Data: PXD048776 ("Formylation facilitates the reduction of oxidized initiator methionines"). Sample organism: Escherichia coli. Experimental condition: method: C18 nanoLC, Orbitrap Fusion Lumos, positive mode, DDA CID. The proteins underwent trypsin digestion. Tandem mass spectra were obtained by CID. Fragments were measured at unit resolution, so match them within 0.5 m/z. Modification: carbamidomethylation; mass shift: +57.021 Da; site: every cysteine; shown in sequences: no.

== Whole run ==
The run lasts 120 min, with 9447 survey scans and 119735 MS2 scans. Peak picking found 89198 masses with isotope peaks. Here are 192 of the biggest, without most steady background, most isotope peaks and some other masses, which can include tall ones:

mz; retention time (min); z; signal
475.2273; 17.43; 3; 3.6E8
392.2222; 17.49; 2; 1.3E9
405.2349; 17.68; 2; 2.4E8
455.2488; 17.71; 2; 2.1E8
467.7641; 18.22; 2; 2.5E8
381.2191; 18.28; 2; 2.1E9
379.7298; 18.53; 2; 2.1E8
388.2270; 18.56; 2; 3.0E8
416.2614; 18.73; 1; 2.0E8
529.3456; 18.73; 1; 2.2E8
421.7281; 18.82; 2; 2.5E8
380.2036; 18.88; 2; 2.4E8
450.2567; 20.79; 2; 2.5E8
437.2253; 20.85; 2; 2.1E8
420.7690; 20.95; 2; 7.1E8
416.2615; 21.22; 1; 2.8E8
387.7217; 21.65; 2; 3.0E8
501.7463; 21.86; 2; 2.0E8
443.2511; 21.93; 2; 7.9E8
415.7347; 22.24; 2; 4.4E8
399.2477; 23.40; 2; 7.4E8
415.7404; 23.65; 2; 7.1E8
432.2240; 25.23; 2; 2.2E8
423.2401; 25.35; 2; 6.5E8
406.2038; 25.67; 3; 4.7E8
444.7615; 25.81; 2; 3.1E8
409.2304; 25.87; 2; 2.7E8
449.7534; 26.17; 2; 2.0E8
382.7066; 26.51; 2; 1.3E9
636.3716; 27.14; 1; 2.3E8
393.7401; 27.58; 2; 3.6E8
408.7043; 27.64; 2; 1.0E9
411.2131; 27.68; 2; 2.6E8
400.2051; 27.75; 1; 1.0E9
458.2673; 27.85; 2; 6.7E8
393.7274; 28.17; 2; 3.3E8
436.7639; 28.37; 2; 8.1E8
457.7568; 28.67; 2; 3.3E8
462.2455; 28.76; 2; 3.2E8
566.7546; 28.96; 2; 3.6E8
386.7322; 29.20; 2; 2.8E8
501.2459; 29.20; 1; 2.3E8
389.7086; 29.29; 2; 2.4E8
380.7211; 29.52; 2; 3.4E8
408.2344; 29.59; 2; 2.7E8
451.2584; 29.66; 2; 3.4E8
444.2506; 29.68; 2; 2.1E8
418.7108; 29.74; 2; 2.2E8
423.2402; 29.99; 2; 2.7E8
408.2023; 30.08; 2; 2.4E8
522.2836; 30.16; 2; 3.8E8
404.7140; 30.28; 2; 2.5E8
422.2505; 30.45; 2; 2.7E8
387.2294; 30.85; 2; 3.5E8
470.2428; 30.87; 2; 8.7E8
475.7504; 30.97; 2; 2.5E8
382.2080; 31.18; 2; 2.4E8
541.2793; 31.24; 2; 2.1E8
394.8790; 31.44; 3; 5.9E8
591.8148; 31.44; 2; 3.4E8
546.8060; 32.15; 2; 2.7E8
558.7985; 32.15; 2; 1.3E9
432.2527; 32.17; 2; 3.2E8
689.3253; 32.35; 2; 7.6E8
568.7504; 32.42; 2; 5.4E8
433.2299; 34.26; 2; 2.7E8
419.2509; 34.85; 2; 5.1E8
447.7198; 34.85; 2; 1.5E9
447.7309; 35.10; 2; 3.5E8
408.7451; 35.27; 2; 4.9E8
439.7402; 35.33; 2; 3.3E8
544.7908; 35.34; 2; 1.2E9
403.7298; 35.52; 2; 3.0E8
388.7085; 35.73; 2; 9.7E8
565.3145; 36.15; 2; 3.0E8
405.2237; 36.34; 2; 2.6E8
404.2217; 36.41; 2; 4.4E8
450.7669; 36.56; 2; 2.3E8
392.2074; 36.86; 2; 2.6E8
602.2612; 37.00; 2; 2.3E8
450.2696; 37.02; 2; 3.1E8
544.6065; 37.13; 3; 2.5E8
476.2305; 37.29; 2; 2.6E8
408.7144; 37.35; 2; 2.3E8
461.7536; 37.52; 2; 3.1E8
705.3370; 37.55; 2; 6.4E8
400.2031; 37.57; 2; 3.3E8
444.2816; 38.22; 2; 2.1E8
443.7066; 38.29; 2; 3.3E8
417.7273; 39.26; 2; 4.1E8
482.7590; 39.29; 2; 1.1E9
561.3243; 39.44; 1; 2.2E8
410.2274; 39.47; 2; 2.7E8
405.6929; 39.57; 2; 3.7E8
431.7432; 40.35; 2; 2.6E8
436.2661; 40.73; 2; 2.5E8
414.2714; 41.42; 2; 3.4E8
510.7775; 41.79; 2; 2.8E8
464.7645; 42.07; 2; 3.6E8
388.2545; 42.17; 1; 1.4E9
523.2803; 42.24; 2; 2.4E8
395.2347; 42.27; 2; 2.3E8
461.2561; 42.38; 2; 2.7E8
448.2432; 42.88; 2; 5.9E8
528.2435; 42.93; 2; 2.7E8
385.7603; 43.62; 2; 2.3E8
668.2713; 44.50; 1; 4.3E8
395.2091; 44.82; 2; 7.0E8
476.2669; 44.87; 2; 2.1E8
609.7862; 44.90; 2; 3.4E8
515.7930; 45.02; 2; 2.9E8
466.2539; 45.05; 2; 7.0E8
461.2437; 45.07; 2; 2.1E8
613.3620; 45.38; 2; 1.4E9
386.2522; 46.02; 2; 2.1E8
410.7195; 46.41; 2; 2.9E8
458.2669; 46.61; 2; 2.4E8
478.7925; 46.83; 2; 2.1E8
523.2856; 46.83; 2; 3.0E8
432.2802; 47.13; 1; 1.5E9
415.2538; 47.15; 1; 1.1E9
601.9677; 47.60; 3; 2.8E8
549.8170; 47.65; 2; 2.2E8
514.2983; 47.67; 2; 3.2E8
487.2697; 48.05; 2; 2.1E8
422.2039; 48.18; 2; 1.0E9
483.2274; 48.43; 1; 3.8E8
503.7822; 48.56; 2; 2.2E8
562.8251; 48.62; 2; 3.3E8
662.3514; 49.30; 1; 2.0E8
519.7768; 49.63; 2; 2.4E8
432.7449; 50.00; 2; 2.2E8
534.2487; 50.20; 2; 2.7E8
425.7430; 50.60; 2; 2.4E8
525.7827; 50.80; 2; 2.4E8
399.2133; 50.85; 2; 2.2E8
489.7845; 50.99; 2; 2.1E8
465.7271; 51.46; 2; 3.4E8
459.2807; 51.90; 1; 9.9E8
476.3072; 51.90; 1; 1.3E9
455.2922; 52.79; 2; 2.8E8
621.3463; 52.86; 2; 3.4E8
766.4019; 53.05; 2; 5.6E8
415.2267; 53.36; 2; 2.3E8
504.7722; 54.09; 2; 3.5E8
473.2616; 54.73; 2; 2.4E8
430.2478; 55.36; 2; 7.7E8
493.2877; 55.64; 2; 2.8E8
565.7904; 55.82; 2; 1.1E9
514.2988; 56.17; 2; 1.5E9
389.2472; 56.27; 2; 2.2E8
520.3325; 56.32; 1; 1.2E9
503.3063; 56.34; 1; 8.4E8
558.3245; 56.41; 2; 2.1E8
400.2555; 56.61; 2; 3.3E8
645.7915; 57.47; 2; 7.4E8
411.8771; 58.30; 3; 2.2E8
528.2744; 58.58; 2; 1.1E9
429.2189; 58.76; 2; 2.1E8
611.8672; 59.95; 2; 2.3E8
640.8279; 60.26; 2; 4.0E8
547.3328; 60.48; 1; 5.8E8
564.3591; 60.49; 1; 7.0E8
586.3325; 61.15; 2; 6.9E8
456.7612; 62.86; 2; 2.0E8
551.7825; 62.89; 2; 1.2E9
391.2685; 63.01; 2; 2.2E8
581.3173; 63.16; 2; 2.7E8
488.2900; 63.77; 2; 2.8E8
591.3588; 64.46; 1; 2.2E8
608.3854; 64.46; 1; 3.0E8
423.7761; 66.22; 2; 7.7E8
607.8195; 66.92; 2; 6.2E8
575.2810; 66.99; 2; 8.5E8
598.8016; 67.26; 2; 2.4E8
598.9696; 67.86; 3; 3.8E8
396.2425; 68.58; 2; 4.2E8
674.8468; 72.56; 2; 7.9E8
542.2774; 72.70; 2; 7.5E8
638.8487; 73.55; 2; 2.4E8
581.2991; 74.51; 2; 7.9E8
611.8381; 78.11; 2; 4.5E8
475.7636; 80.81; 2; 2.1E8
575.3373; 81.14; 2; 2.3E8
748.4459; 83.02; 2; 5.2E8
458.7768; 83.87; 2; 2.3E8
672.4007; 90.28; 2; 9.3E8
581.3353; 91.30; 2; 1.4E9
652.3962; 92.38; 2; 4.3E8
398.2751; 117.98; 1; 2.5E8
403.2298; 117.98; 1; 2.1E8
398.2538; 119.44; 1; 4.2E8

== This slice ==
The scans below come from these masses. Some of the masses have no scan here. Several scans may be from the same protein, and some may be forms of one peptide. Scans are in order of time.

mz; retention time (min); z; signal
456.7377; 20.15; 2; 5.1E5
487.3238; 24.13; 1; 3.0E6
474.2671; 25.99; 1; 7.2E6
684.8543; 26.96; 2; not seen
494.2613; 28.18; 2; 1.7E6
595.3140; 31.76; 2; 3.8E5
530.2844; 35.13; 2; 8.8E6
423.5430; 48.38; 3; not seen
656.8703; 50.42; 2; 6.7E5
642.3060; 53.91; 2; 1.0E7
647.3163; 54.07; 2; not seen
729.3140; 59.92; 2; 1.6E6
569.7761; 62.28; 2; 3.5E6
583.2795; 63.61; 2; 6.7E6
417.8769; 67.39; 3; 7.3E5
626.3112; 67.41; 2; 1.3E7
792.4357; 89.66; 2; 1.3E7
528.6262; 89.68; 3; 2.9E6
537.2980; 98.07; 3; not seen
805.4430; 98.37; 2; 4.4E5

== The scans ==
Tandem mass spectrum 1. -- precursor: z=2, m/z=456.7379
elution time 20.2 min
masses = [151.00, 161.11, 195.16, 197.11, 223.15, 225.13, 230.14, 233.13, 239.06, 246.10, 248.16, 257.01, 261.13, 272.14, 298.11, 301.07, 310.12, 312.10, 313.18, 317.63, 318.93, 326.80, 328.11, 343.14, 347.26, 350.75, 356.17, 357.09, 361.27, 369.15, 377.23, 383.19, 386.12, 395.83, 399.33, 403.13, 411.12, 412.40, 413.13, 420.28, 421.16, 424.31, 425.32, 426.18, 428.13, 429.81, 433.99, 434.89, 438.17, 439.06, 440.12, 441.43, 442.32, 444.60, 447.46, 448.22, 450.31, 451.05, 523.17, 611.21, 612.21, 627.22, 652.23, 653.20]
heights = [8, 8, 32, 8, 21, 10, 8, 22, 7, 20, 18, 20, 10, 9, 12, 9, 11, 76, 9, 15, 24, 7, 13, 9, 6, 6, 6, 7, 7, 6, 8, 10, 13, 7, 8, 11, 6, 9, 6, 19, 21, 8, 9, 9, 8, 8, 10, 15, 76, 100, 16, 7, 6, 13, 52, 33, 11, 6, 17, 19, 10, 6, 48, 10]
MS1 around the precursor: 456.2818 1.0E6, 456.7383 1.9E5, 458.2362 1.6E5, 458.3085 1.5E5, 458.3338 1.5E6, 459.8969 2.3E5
Sequences that fit:
1. FIEHNPR (confidence 99%)
From: Constitutive lysine decarboxylase (ldcC, P52095)
Ion assignments:
p-H2O++ 447.46
y5 652.23
a2 233.13
y4 523.17
y3 386.12
y5 isotope 653.20
b2 261.13
y6++ 383.19
y2 272.14
y3-NH3 369.15

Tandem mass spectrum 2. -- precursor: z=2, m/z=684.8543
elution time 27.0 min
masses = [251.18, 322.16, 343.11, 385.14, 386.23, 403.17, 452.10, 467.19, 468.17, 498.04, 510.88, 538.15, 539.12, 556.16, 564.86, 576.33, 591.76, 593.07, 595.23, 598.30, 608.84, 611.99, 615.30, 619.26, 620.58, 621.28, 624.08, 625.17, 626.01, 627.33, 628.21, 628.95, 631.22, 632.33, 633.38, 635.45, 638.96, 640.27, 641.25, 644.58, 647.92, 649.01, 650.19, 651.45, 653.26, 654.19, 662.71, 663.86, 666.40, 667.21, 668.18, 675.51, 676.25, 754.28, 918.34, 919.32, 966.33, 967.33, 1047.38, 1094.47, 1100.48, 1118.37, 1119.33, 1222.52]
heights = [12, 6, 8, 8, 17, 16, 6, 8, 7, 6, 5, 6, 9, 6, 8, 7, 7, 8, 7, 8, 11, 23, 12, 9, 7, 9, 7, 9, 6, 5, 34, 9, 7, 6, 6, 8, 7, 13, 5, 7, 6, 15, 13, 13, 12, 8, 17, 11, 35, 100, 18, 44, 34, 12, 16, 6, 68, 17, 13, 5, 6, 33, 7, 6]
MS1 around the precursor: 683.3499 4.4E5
Sequences that fit:
1. LHAEFRPDQGAK (confidence 99%)
From: Oligopeptidase A (prlC, P27298)
Ion assignments:
b8 966.33
p-H2O++ 675.51
y11++ 628.21
y10 1118.37
b8 isotope 967.33
y7++ 386.23
y8 918.34
y4 403.17
y9 1047.38
b2 251.18
y6 615.30
b6 754.28
y11-H2O++ 619.26
b5 598.30
y4-H2O 385.14
y10 isotope 1119.33
b11 1222.52
y8 isotope 919.32
y10-H2O 1100.48
b3 322.16
b9 1094.47

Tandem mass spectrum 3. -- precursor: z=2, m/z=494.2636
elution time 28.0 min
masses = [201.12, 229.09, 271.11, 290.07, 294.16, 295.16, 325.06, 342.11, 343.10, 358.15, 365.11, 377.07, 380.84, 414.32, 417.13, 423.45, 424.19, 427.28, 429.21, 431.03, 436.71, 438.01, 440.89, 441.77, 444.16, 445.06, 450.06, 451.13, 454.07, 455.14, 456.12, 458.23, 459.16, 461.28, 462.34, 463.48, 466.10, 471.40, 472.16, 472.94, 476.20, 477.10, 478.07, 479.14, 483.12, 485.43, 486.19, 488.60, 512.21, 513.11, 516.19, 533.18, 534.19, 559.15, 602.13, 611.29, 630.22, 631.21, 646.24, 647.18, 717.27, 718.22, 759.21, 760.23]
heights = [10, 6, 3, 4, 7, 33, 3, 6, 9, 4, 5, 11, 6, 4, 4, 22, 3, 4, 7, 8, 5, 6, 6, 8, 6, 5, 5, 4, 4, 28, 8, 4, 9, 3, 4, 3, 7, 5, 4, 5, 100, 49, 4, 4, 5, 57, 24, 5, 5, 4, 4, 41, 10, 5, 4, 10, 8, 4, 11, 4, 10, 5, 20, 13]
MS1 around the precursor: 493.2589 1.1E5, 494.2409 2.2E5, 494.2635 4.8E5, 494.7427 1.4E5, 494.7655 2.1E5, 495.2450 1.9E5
Sequences that fit:
1. AAQALGVSDR (confidence 99%)
From: Inner membrane ABC transporter permease protein YejE (yejE, P33915)
Ion assignments:
y4 476.20
p-H2O++ 485.43
y5 533.18
b5 455.14
y8++ 423.45
y3 377.07
y6 646.24
b7 611.29
y7 717.27
y5 isotope 534.19
y4-NH3 or y9++ 459.16
b5 isotope 456.12
b4 342.11
b6 512.21
y7 isotope 718.22
y5-NH3 516.19
y6 isotope 647.18
y2 290.07
b4-NH3 325.06
b3 271.11

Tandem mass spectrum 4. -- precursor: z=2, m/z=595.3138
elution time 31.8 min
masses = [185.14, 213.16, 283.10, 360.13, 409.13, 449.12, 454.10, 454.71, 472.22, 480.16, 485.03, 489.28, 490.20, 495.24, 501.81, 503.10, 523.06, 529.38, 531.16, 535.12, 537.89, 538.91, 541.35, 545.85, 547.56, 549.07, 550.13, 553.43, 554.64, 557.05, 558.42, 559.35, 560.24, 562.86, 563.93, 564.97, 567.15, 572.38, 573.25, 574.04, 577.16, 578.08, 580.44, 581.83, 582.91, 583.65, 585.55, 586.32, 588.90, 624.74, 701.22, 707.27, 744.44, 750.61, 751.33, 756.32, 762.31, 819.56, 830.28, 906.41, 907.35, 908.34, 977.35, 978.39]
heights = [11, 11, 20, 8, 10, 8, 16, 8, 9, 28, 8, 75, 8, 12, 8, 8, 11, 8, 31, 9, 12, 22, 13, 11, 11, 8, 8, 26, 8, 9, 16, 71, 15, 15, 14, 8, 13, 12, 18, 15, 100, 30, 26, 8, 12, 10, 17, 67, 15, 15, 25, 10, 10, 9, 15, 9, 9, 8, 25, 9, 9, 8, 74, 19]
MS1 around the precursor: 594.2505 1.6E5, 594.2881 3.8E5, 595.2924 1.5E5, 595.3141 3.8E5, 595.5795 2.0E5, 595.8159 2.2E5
Sequences that fit:
1. VIFETQSTHK (confidence 99%)
From: Constitutive lysine decarboxylase (ldcC, P52095)
Ion assignments:
b4 or y8++ 489.28
y8 977.35
p-H2O++ 586.32
y7 830.28
y6 701.22
y8 isotope 978.39
y4-H2O 454.10
b2 213.16
y9++ 545.85
a2 185.14
y4 472.22
b8 906.41
b3 360.13

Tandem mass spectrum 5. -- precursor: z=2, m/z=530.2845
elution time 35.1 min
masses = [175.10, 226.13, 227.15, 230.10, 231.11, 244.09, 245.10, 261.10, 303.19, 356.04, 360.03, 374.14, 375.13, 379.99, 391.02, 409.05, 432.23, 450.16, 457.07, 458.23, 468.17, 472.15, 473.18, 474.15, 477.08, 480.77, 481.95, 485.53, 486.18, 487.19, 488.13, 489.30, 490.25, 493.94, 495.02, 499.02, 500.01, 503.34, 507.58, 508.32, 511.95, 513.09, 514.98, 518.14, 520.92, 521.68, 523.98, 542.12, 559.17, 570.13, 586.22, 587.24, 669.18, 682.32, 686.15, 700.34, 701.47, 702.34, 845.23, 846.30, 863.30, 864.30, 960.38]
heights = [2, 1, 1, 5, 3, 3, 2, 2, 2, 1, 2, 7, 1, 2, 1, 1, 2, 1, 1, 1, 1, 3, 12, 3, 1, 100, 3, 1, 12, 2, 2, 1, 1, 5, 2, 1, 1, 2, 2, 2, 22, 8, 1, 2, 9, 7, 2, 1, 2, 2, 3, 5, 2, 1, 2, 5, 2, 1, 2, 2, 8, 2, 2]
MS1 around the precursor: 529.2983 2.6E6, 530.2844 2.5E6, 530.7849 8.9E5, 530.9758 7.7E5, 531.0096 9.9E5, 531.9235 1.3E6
Sequences that fit:
1. VPM[+31.9898]NIVAQR (confidence 90%)
From: Trigger factor (tig, P0A851)
Ion assignments:
y8++ 480.77
y4 473.18
p-H2O++ 520.92
y7 863.30
y3 374.14
b5 587.24
y6 700.34
b4 474.15
y5 586.22
y6 isotope 701.47
y7 isotope 864.30
b6 686.15
b5-NH3 570.13
y3 isotope 375.13

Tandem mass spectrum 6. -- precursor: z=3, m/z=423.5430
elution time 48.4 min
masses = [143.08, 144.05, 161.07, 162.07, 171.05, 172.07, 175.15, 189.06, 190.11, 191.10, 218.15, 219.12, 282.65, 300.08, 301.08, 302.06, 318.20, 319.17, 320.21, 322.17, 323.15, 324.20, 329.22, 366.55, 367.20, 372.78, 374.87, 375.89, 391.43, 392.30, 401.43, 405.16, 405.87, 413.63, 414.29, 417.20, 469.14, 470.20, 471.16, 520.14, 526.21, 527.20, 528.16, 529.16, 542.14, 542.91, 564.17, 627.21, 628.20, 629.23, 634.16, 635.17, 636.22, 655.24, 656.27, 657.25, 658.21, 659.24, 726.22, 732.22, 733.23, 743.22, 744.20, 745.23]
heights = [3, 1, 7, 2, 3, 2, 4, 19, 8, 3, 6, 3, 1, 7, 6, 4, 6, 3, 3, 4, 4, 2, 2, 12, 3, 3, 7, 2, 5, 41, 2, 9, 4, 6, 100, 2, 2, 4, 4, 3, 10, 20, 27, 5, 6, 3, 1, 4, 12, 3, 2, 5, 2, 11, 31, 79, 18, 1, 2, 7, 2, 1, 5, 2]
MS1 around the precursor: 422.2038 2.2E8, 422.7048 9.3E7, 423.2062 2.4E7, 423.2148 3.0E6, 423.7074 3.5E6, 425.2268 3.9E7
Sequences that fit: none found

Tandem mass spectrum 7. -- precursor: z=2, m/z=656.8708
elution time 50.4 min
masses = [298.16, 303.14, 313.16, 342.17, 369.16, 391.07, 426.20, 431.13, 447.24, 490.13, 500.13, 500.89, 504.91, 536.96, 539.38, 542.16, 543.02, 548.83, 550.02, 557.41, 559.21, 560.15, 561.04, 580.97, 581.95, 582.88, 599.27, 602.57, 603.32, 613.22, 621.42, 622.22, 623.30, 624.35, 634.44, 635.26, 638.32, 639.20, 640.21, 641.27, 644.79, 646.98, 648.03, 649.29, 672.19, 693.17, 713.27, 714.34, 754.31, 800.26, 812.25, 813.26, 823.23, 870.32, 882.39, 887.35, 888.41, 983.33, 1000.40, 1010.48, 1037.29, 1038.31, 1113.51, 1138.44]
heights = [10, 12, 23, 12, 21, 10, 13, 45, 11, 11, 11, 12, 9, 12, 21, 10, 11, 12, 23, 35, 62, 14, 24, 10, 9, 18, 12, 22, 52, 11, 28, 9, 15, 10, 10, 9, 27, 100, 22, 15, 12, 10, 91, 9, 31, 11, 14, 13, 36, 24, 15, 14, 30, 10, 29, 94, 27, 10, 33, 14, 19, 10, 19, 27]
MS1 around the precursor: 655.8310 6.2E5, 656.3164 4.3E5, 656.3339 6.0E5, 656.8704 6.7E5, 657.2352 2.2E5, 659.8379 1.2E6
Sequences that fit:
1. AQLLSQIQQQR (confidence 99%)
From: Uncharacterized protein YqjK (yqjK, Q47710)
Ion assignments:
y7 887.35
p-H2O++ 648.03
y4 559.21
y3 431.13
b7 754.31
y9++ 557.41
y8 1000.40
y5 672.19
b8 882.39
y10++ 621.42
b10 1138.44
y7 isotope 888.41
y6 800.26
b3 313.16
y9 1113.51
b6-H2O 623.30
b9 1010.48
y4 isotope 560.15
b4 426.20
y8++ 500.89
y2 303.14
y4-NH3 542.16
y7-NH3 870.32

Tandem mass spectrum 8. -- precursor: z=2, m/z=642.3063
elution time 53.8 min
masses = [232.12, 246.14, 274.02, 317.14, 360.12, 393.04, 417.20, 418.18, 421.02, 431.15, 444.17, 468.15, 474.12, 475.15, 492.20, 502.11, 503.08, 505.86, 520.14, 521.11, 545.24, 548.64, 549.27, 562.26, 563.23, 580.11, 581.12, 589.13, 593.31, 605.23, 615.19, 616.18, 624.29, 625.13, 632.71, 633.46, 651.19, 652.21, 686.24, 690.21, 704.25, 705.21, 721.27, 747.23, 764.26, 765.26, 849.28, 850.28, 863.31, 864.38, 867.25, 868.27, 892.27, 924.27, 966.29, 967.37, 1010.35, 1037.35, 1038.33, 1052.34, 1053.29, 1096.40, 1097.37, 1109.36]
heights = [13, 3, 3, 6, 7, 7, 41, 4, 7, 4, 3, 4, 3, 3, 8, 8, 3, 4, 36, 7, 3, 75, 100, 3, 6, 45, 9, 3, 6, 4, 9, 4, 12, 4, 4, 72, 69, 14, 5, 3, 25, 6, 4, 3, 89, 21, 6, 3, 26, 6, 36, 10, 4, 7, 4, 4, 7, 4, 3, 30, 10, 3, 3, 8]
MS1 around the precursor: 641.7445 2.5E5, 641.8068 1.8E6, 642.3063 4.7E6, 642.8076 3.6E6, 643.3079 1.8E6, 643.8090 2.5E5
Sequences that fit:
1. ASDFVLAM[+31.9898]GQGR (confidence 90%)
From: Trigger factor (tig, P0A851)
Ion assignments:
y7 764.26
p-H2O++ 633.46
y6 651.19
y5 580.11
y4 417.20
b5 520.14
b8 867.25
b10 1052.34
y8 863.31
b7 704.25
y7 isotope 765.26
y6 isotope 652.21
y2 232.12
b8 isotope 868.27
b10 isotope 1053.29
b6-H2O 615.19
y5 isotope 581.12
b5-H2O 502.11
a5 492.20
b11 1109.36
b9 924.27
b5 isotope 521.11
a4 393.04
y3 360.12
b4 421.02
y9 1010.35
b7 isotope 705.21
y8 isotope 864.38
b8-H2O 849.28
b7-H2O 686.24
y4 isotope 418.18
a6 605.23
b6-H2O isotope 616.18
b3 274.02
y7-NH3 747.23
b8-H2O isotope 850.28
a3 246.14

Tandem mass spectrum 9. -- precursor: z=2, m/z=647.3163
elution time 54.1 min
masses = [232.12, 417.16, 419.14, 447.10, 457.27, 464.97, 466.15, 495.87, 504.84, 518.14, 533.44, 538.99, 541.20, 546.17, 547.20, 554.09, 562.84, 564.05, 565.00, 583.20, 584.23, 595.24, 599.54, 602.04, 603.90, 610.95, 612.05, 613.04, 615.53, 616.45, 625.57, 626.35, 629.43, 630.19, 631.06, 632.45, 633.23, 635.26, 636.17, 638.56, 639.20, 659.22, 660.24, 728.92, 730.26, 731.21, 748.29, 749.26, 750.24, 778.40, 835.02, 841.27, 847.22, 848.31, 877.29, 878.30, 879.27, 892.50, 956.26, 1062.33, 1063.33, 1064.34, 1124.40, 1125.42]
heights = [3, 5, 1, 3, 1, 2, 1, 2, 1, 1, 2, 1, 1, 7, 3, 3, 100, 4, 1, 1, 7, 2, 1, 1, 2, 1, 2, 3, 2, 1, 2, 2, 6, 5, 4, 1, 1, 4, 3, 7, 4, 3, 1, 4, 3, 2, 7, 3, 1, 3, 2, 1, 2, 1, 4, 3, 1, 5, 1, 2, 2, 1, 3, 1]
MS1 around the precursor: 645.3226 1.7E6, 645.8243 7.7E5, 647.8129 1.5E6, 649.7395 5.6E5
Compared with scan 8, the neutral mass is about 10.02 Da heavier. Shared peaks include scan 8's y2 and y4. Shifted by that mass: scan 8's b8 to 877.29, b10 to 1062.33.
Sequences that fit:
1. [+26.0157]-ASDFVLAM[+15.9949]GQGR (confidence 85%)
2. something unlisted (confidence 15%)
From: Trigger factor (tig, P0A851)
Ion assignments:
y7 748.29
y4 417.16
y6 635.26
b8 877.29
b4 447.10
y7 isotope 749.26
b7 730.26
b6 659.22
y2 232.12
b8 isotope 878.30
b10 1062.33
b6 isotope 660.24

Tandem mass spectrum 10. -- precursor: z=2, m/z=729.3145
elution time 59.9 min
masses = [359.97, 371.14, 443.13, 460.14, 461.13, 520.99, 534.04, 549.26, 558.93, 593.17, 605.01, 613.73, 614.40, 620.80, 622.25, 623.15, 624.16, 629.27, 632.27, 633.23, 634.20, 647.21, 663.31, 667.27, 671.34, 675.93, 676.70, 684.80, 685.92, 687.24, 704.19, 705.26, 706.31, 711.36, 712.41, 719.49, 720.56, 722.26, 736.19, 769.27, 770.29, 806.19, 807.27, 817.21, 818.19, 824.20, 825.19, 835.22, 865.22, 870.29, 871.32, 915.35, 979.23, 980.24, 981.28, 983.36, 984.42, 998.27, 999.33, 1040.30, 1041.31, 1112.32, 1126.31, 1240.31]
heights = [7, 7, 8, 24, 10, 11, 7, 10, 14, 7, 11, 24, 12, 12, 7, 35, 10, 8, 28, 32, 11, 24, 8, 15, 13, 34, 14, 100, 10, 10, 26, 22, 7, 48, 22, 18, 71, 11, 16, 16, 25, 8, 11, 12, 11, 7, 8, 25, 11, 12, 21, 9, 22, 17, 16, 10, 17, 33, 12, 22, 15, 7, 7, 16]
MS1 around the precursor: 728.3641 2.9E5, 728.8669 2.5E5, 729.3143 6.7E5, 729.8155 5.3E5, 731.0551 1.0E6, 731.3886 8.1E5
Sequences that fit:
1. ETTFNELM[+31.9898]NQQA (confidence 90%)
From: Trigger factor (tig, P0A851)
Ion assignments:
p-H2O++ 720.56
y5 623.15
b8 998.27
b6-H2O 704.19
b7 835.22
y4 460.14
y8 979.23
y6 736.19
b10 1240.31
b7-H2O 817.21
b8 isotope 999.33
b6 722.26
a7 807.27
y7 865.22
y5-H2O 605.01
y5 isotope 624.16
y4-NH3 443.13
b9 1112.32
b5 593.17
y9 1126.31

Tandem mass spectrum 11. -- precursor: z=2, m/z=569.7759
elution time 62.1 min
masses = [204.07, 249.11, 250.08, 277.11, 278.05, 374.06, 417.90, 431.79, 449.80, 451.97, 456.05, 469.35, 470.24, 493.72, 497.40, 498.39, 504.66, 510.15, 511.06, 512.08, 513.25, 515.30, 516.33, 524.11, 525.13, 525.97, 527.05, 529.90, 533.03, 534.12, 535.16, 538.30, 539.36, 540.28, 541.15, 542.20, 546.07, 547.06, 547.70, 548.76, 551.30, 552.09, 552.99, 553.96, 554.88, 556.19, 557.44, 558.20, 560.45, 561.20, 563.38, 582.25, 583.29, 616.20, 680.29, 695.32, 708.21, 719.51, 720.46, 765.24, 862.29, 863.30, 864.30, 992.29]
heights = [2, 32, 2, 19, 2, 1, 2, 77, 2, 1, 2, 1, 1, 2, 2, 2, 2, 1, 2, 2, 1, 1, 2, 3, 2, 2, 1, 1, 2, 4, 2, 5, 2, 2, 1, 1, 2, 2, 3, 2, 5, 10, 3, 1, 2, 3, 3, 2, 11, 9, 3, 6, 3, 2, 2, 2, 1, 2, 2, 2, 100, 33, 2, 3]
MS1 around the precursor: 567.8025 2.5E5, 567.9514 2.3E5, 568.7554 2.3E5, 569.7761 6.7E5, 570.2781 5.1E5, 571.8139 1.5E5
Sequences that fit:
1. M[+31.9898]IPGFEDGIK (confidence 85%)
2. something unlisted (confidence 15%)
From: Trigger factor (tig, P0A851)
Ion assignments:
y8 862.29
y8++ 431.79
y8 isotope 863.30
a2 249.11
b2 277.11
p-H2O++ 560.45
y5 561.20
b9 992.29
y7 765.24

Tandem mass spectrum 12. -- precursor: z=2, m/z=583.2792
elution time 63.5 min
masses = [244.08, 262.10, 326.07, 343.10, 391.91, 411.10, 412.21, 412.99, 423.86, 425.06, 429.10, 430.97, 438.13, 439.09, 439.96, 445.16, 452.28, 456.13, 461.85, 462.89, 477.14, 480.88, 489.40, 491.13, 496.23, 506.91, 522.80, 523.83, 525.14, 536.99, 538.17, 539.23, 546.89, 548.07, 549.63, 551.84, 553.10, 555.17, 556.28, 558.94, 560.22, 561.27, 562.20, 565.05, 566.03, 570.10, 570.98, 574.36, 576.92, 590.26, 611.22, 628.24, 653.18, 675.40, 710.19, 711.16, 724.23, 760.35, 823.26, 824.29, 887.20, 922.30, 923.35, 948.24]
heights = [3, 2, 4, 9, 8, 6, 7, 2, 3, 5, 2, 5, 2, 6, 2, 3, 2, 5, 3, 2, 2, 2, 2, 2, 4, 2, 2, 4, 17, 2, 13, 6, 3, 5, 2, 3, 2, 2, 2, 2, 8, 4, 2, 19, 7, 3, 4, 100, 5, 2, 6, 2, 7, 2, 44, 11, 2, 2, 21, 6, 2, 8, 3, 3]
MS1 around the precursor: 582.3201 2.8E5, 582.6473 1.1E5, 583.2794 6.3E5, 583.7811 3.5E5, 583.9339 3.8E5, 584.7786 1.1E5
Sequences that fit:
1. QDVLGDLM[+31.9898]SR (confidence 90%)
From: Trigger factor (tig, P0A851)
Ion assignments:
p-H2O++ 574.36
y6 710.19
y7 823.26
y4 538.17
y6 isotope 711.16
b3 343.10
y8 922.30
y5 653.18
b4-NH3 439.09
b6-NH3 611.22
y7 isotope 824.29
y3 425.06
b4 456.13
b3-NH3 326.07
b5-NH3 496.23
y8 isotope 923.35
b6 628.24
b4-H2O 438.13
b7-NH3 724.23
y2 262.10
b4-NH3 isotope 439.96

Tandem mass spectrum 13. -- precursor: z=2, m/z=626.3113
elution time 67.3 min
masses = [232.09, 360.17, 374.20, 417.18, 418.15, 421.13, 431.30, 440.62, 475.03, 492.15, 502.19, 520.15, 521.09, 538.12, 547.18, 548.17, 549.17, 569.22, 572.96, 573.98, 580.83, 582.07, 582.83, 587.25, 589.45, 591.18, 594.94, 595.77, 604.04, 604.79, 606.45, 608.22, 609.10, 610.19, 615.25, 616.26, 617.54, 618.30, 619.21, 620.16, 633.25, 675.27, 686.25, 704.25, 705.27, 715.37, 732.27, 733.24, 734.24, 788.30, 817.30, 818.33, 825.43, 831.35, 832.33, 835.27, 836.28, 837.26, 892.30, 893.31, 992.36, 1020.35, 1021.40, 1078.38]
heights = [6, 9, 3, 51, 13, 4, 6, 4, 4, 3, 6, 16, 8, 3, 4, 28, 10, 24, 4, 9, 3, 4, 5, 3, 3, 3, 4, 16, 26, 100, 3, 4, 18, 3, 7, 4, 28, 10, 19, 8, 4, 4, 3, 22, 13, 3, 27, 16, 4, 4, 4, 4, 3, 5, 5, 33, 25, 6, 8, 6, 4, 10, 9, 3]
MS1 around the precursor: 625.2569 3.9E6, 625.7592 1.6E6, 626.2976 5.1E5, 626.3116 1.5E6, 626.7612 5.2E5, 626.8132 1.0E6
Compared with scan 8, the neutral mass is about 31.99 Da lighter. The peaks in common include scan 8's b4, b5, b7, y2, y3 and y4. Moved by the same mass: that scan's b8 to 835.27, b9 to 892.30, b10 to 1020.35, y5 to 548.17, y6 to 619.21.
Sequences that fit:
1. ASDFVLAMGQGR (confidence 99%)
From: Trigger factor (tig, P0A851)
Ion assignments:
y4 417.18
b8 835.27
y5 548.17
p-H2O++ 617.54
y7 732.27
b7 704.25
y6 619.21
b5 520.15
y7 isotope 733.24
y4 isotope 418.15
b10 1020.35
y5 isotope 549.17
y3 360.17
y6 isotope 620.16
b9 892.30
b6-H2O 615.25
y2 232.09
b5-H2O 502.19
b9 isotope 893.31
y8 831.35
b8-H2O 817.30
b6 633.25
y10++ 547.18
a10 992.36
b4 421.13
b6-H2O isotope 616.26
b7-H2O 686.25
a5 492.15

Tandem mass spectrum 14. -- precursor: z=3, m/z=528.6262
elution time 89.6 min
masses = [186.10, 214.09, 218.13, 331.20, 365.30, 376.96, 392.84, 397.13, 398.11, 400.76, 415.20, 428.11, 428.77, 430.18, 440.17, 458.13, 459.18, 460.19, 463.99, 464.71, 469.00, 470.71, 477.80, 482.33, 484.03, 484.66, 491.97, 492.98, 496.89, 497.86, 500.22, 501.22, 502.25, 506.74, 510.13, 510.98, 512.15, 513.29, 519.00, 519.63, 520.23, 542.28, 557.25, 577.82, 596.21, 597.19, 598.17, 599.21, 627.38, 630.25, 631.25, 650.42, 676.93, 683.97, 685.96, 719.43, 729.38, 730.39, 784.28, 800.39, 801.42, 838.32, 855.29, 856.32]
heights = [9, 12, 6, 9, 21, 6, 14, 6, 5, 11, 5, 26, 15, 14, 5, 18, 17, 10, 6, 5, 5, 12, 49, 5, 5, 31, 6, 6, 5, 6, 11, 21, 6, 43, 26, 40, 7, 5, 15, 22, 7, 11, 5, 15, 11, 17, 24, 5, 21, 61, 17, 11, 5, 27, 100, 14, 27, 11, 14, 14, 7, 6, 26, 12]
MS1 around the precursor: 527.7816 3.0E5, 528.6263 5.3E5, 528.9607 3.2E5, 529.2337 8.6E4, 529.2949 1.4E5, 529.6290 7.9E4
Sequences that fit:
1. NVALEEQAVEAVLAK (confidence 99%)
From: Trigger factor (tig, P0A851)
Ion assignments:
y13++ 685.96
y6 630.25
b9++ 477.80
y7 729.38
b13++ 683.97
b8 855.29
b5-NH3 510.13
b8++ 428.11
y5 501.22
y7++ 365.30
b12++ 627.38
y6 isotope 631.25
b11++ 577.82
b7++ 392.84
b7 784.28
y4 430.18
y8 800.39
b14++ 719.43
b8 isotope 856.32
b2 214.09
b10++ 542.28
y12++ 650.42
y7 isotope 730.39
y8++ 400.76
y3 331.20
a2 186.10
y8 isotope 801.42
y2 218.13
y5 isotope 502.25
b8-NH3 838.32
y9++ 464.71

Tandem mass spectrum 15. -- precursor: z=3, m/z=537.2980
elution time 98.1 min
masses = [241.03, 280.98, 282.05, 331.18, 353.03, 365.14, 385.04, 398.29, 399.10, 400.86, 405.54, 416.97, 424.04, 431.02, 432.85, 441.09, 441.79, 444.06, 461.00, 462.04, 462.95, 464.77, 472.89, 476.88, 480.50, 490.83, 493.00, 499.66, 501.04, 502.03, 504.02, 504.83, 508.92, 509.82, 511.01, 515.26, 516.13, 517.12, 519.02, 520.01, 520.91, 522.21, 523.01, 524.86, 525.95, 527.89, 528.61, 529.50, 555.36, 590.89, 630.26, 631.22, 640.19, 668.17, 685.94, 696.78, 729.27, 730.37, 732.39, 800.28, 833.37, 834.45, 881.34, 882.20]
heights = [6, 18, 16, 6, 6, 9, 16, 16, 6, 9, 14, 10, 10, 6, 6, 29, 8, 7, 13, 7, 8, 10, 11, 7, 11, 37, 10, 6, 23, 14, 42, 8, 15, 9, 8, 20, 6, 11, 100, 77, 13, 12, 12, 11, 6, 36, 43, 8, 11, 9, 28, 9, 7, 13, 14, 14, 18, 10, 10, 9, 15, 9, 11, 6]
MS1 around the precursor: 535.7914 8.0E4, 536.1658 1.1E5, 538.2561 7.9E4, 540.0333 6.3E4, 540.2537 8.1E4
Relative to scan 14, this peptide measures about 26.02 Da heavier. The peaks in common include that scan's y5, y6, y7, y7++, y8, y8++, y9++ and y13++. Shifted by that mass, divided by the ion's charge: scan 14's b7++ to 405.54, b8 to 881.34, b8++ to 441.09, b9++ to 490.83, b10++ to 555.36.
Sequences that fit:
1. [+26.0157]-NVALEEQAVEAVLAK (confidence 55%)
2. something unlisted (confidence 45%)
From: Trigger factor (tig, P0A851), if the peptide is right
Ion assignments:
b9++ 490.83
b8++ 441.09
y6 630.26
y5 501.04
y7 729.27
b13++ 696.78
y13++ 685.94
b7++ 405.54
b10++ 555.36
b8 881.34
b4 424.04
b14++ 732.39
y7 isotope 730.37
y9++ 464.77
y8 800.28
y8++ 400.86
y7++ 365.14
b11++ 590.89
y6 isotope 631.22
b12++ 640.19
b8 isotope 882.20
y3 331.18

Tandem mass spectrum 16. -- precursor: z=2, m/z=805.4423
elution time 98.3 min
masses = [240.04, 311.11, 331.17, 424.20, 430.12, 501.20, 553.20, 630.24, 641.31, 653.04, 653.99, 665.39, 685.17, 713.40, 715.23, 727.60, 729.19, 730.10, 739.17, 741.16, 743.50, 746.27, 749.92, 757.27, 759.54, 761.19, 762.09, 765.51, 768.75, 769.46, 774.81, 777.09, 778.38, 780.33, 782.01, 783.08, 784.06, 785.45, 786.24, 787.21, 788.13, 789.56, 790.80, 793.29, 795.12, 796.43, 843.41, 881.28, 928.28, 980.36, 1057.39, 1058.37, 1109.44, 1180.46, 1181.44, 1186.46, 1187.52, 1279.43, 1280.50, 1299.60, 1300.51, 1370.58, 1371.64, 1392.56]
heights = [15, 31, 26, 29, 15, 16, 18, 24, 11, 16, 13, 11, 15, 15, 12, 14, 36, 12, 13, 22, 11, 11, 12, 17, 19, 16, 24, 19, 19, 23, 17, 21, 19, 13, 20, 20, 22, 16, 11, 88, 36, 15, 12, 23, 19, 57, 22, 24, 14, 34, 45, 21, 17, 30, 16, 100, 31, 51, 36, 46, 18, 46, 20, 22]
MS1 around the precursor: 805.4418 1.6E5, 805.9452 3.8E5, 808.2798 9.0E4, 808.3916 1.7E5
Relative to scan 14, this peptide measures about 26.01 Da heavier. The peaks in common include scan 14's y3, y4, y5, y6 and y7. Shifted by that mass: scan 14's b2 to 240.04, b8 to 881.28.
Sequences that fit:
1. [+26.0157]-NVALEEQAVEAVLAK (confidence 85%)
2. something unlisted (confidence 15%)
From: Trigger factor (tig, P0A851)
Ion assignments:
y11 1186.46
p-H2O++ 796.43
b12 1279.43
y12 1299.60
y13 1370.58
y10 1057.39
y7 729.19
b12 isotope 1280.50
b9 980.36
y11 isotope 1187.52
b3 311.11
b11 1180.46
b4 424.20
y3 331.17
y6 630.24
b8 881.28
b7-NH3 793.29
b13 1392.56
y10 isotope 1058.37
y13 isotope 1371.64
y12 isotope 1300.51
b5 553.20
b10 1109.44
y5 501.20
b11 isotope 1181.44
y4 430.12
b2 240.04
y9 928.28
y7 isotope 730.10

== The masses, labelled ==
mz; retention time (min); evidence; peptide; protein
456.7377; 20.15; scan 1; FIEHNPR; ldcC
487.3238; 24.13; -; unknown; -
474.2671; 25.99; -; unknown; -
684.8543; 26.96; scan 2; LHAEFRPDQGAK; prlC
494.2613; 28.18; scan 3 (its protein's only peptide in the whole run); AAQALGVSDR; yejE (rests on one peptide)
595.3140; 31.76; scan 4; VIFETQSTHK; ldcC
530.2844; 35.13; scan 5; VPM[+31.9898]NIVAQR; tig
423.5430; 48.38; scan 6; unknown; -
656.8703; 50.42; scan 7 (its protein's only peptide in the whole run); AQLLSQIQQQR; yqjK (rests on one peptide)
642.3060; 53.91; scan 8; ASDFVLAM[+31.9898]GQGR; tig
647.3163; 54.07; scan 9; [+26.0157]-ASDFVLAM[+15.9949]GQGR; tig
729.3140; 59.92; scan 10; ETTFNELM[+31.9898]NQQA; tig
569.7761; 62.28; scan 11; M[+31.9898]IPGFEDGIK; tig
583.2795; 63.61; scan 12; QDVLGDLM[+31.9898]SR; tig
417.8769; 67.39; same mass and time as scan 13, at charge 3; ASDFVLAMGQGR; tig
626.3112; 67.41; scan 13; ASDFVLAMGQGR; tig
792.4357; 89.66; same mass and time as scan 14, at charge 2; NVALEEQAVEAVLAK; tig
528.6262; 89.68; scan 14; NVALEEQAVEAVLAK; tig
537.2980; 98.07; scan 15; [+26.0157]-NVALEEQAVEAVLAK (uncertain); tig, if the peptide is right
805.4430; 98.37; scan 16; [+26.0157]-NVALEEQAVEAVLAK; tig

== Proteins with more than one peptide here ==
- Scans 1 and 4: 2 peptides of Constitutive lysine decarboxylase (ldcC, P52095). These scans cover residues 45-51 and 358-367 of its 713 residues.
- Scans 5, 8, 9, 10, 11, 12, 13, 14 and 16: 6 peptides of Trigger factor (tig, P0A851). These scans cover residues 49-57, 64-73, 182-203, 400-414 and 421-432 of its 432 residues. Scan 15 may belong here too.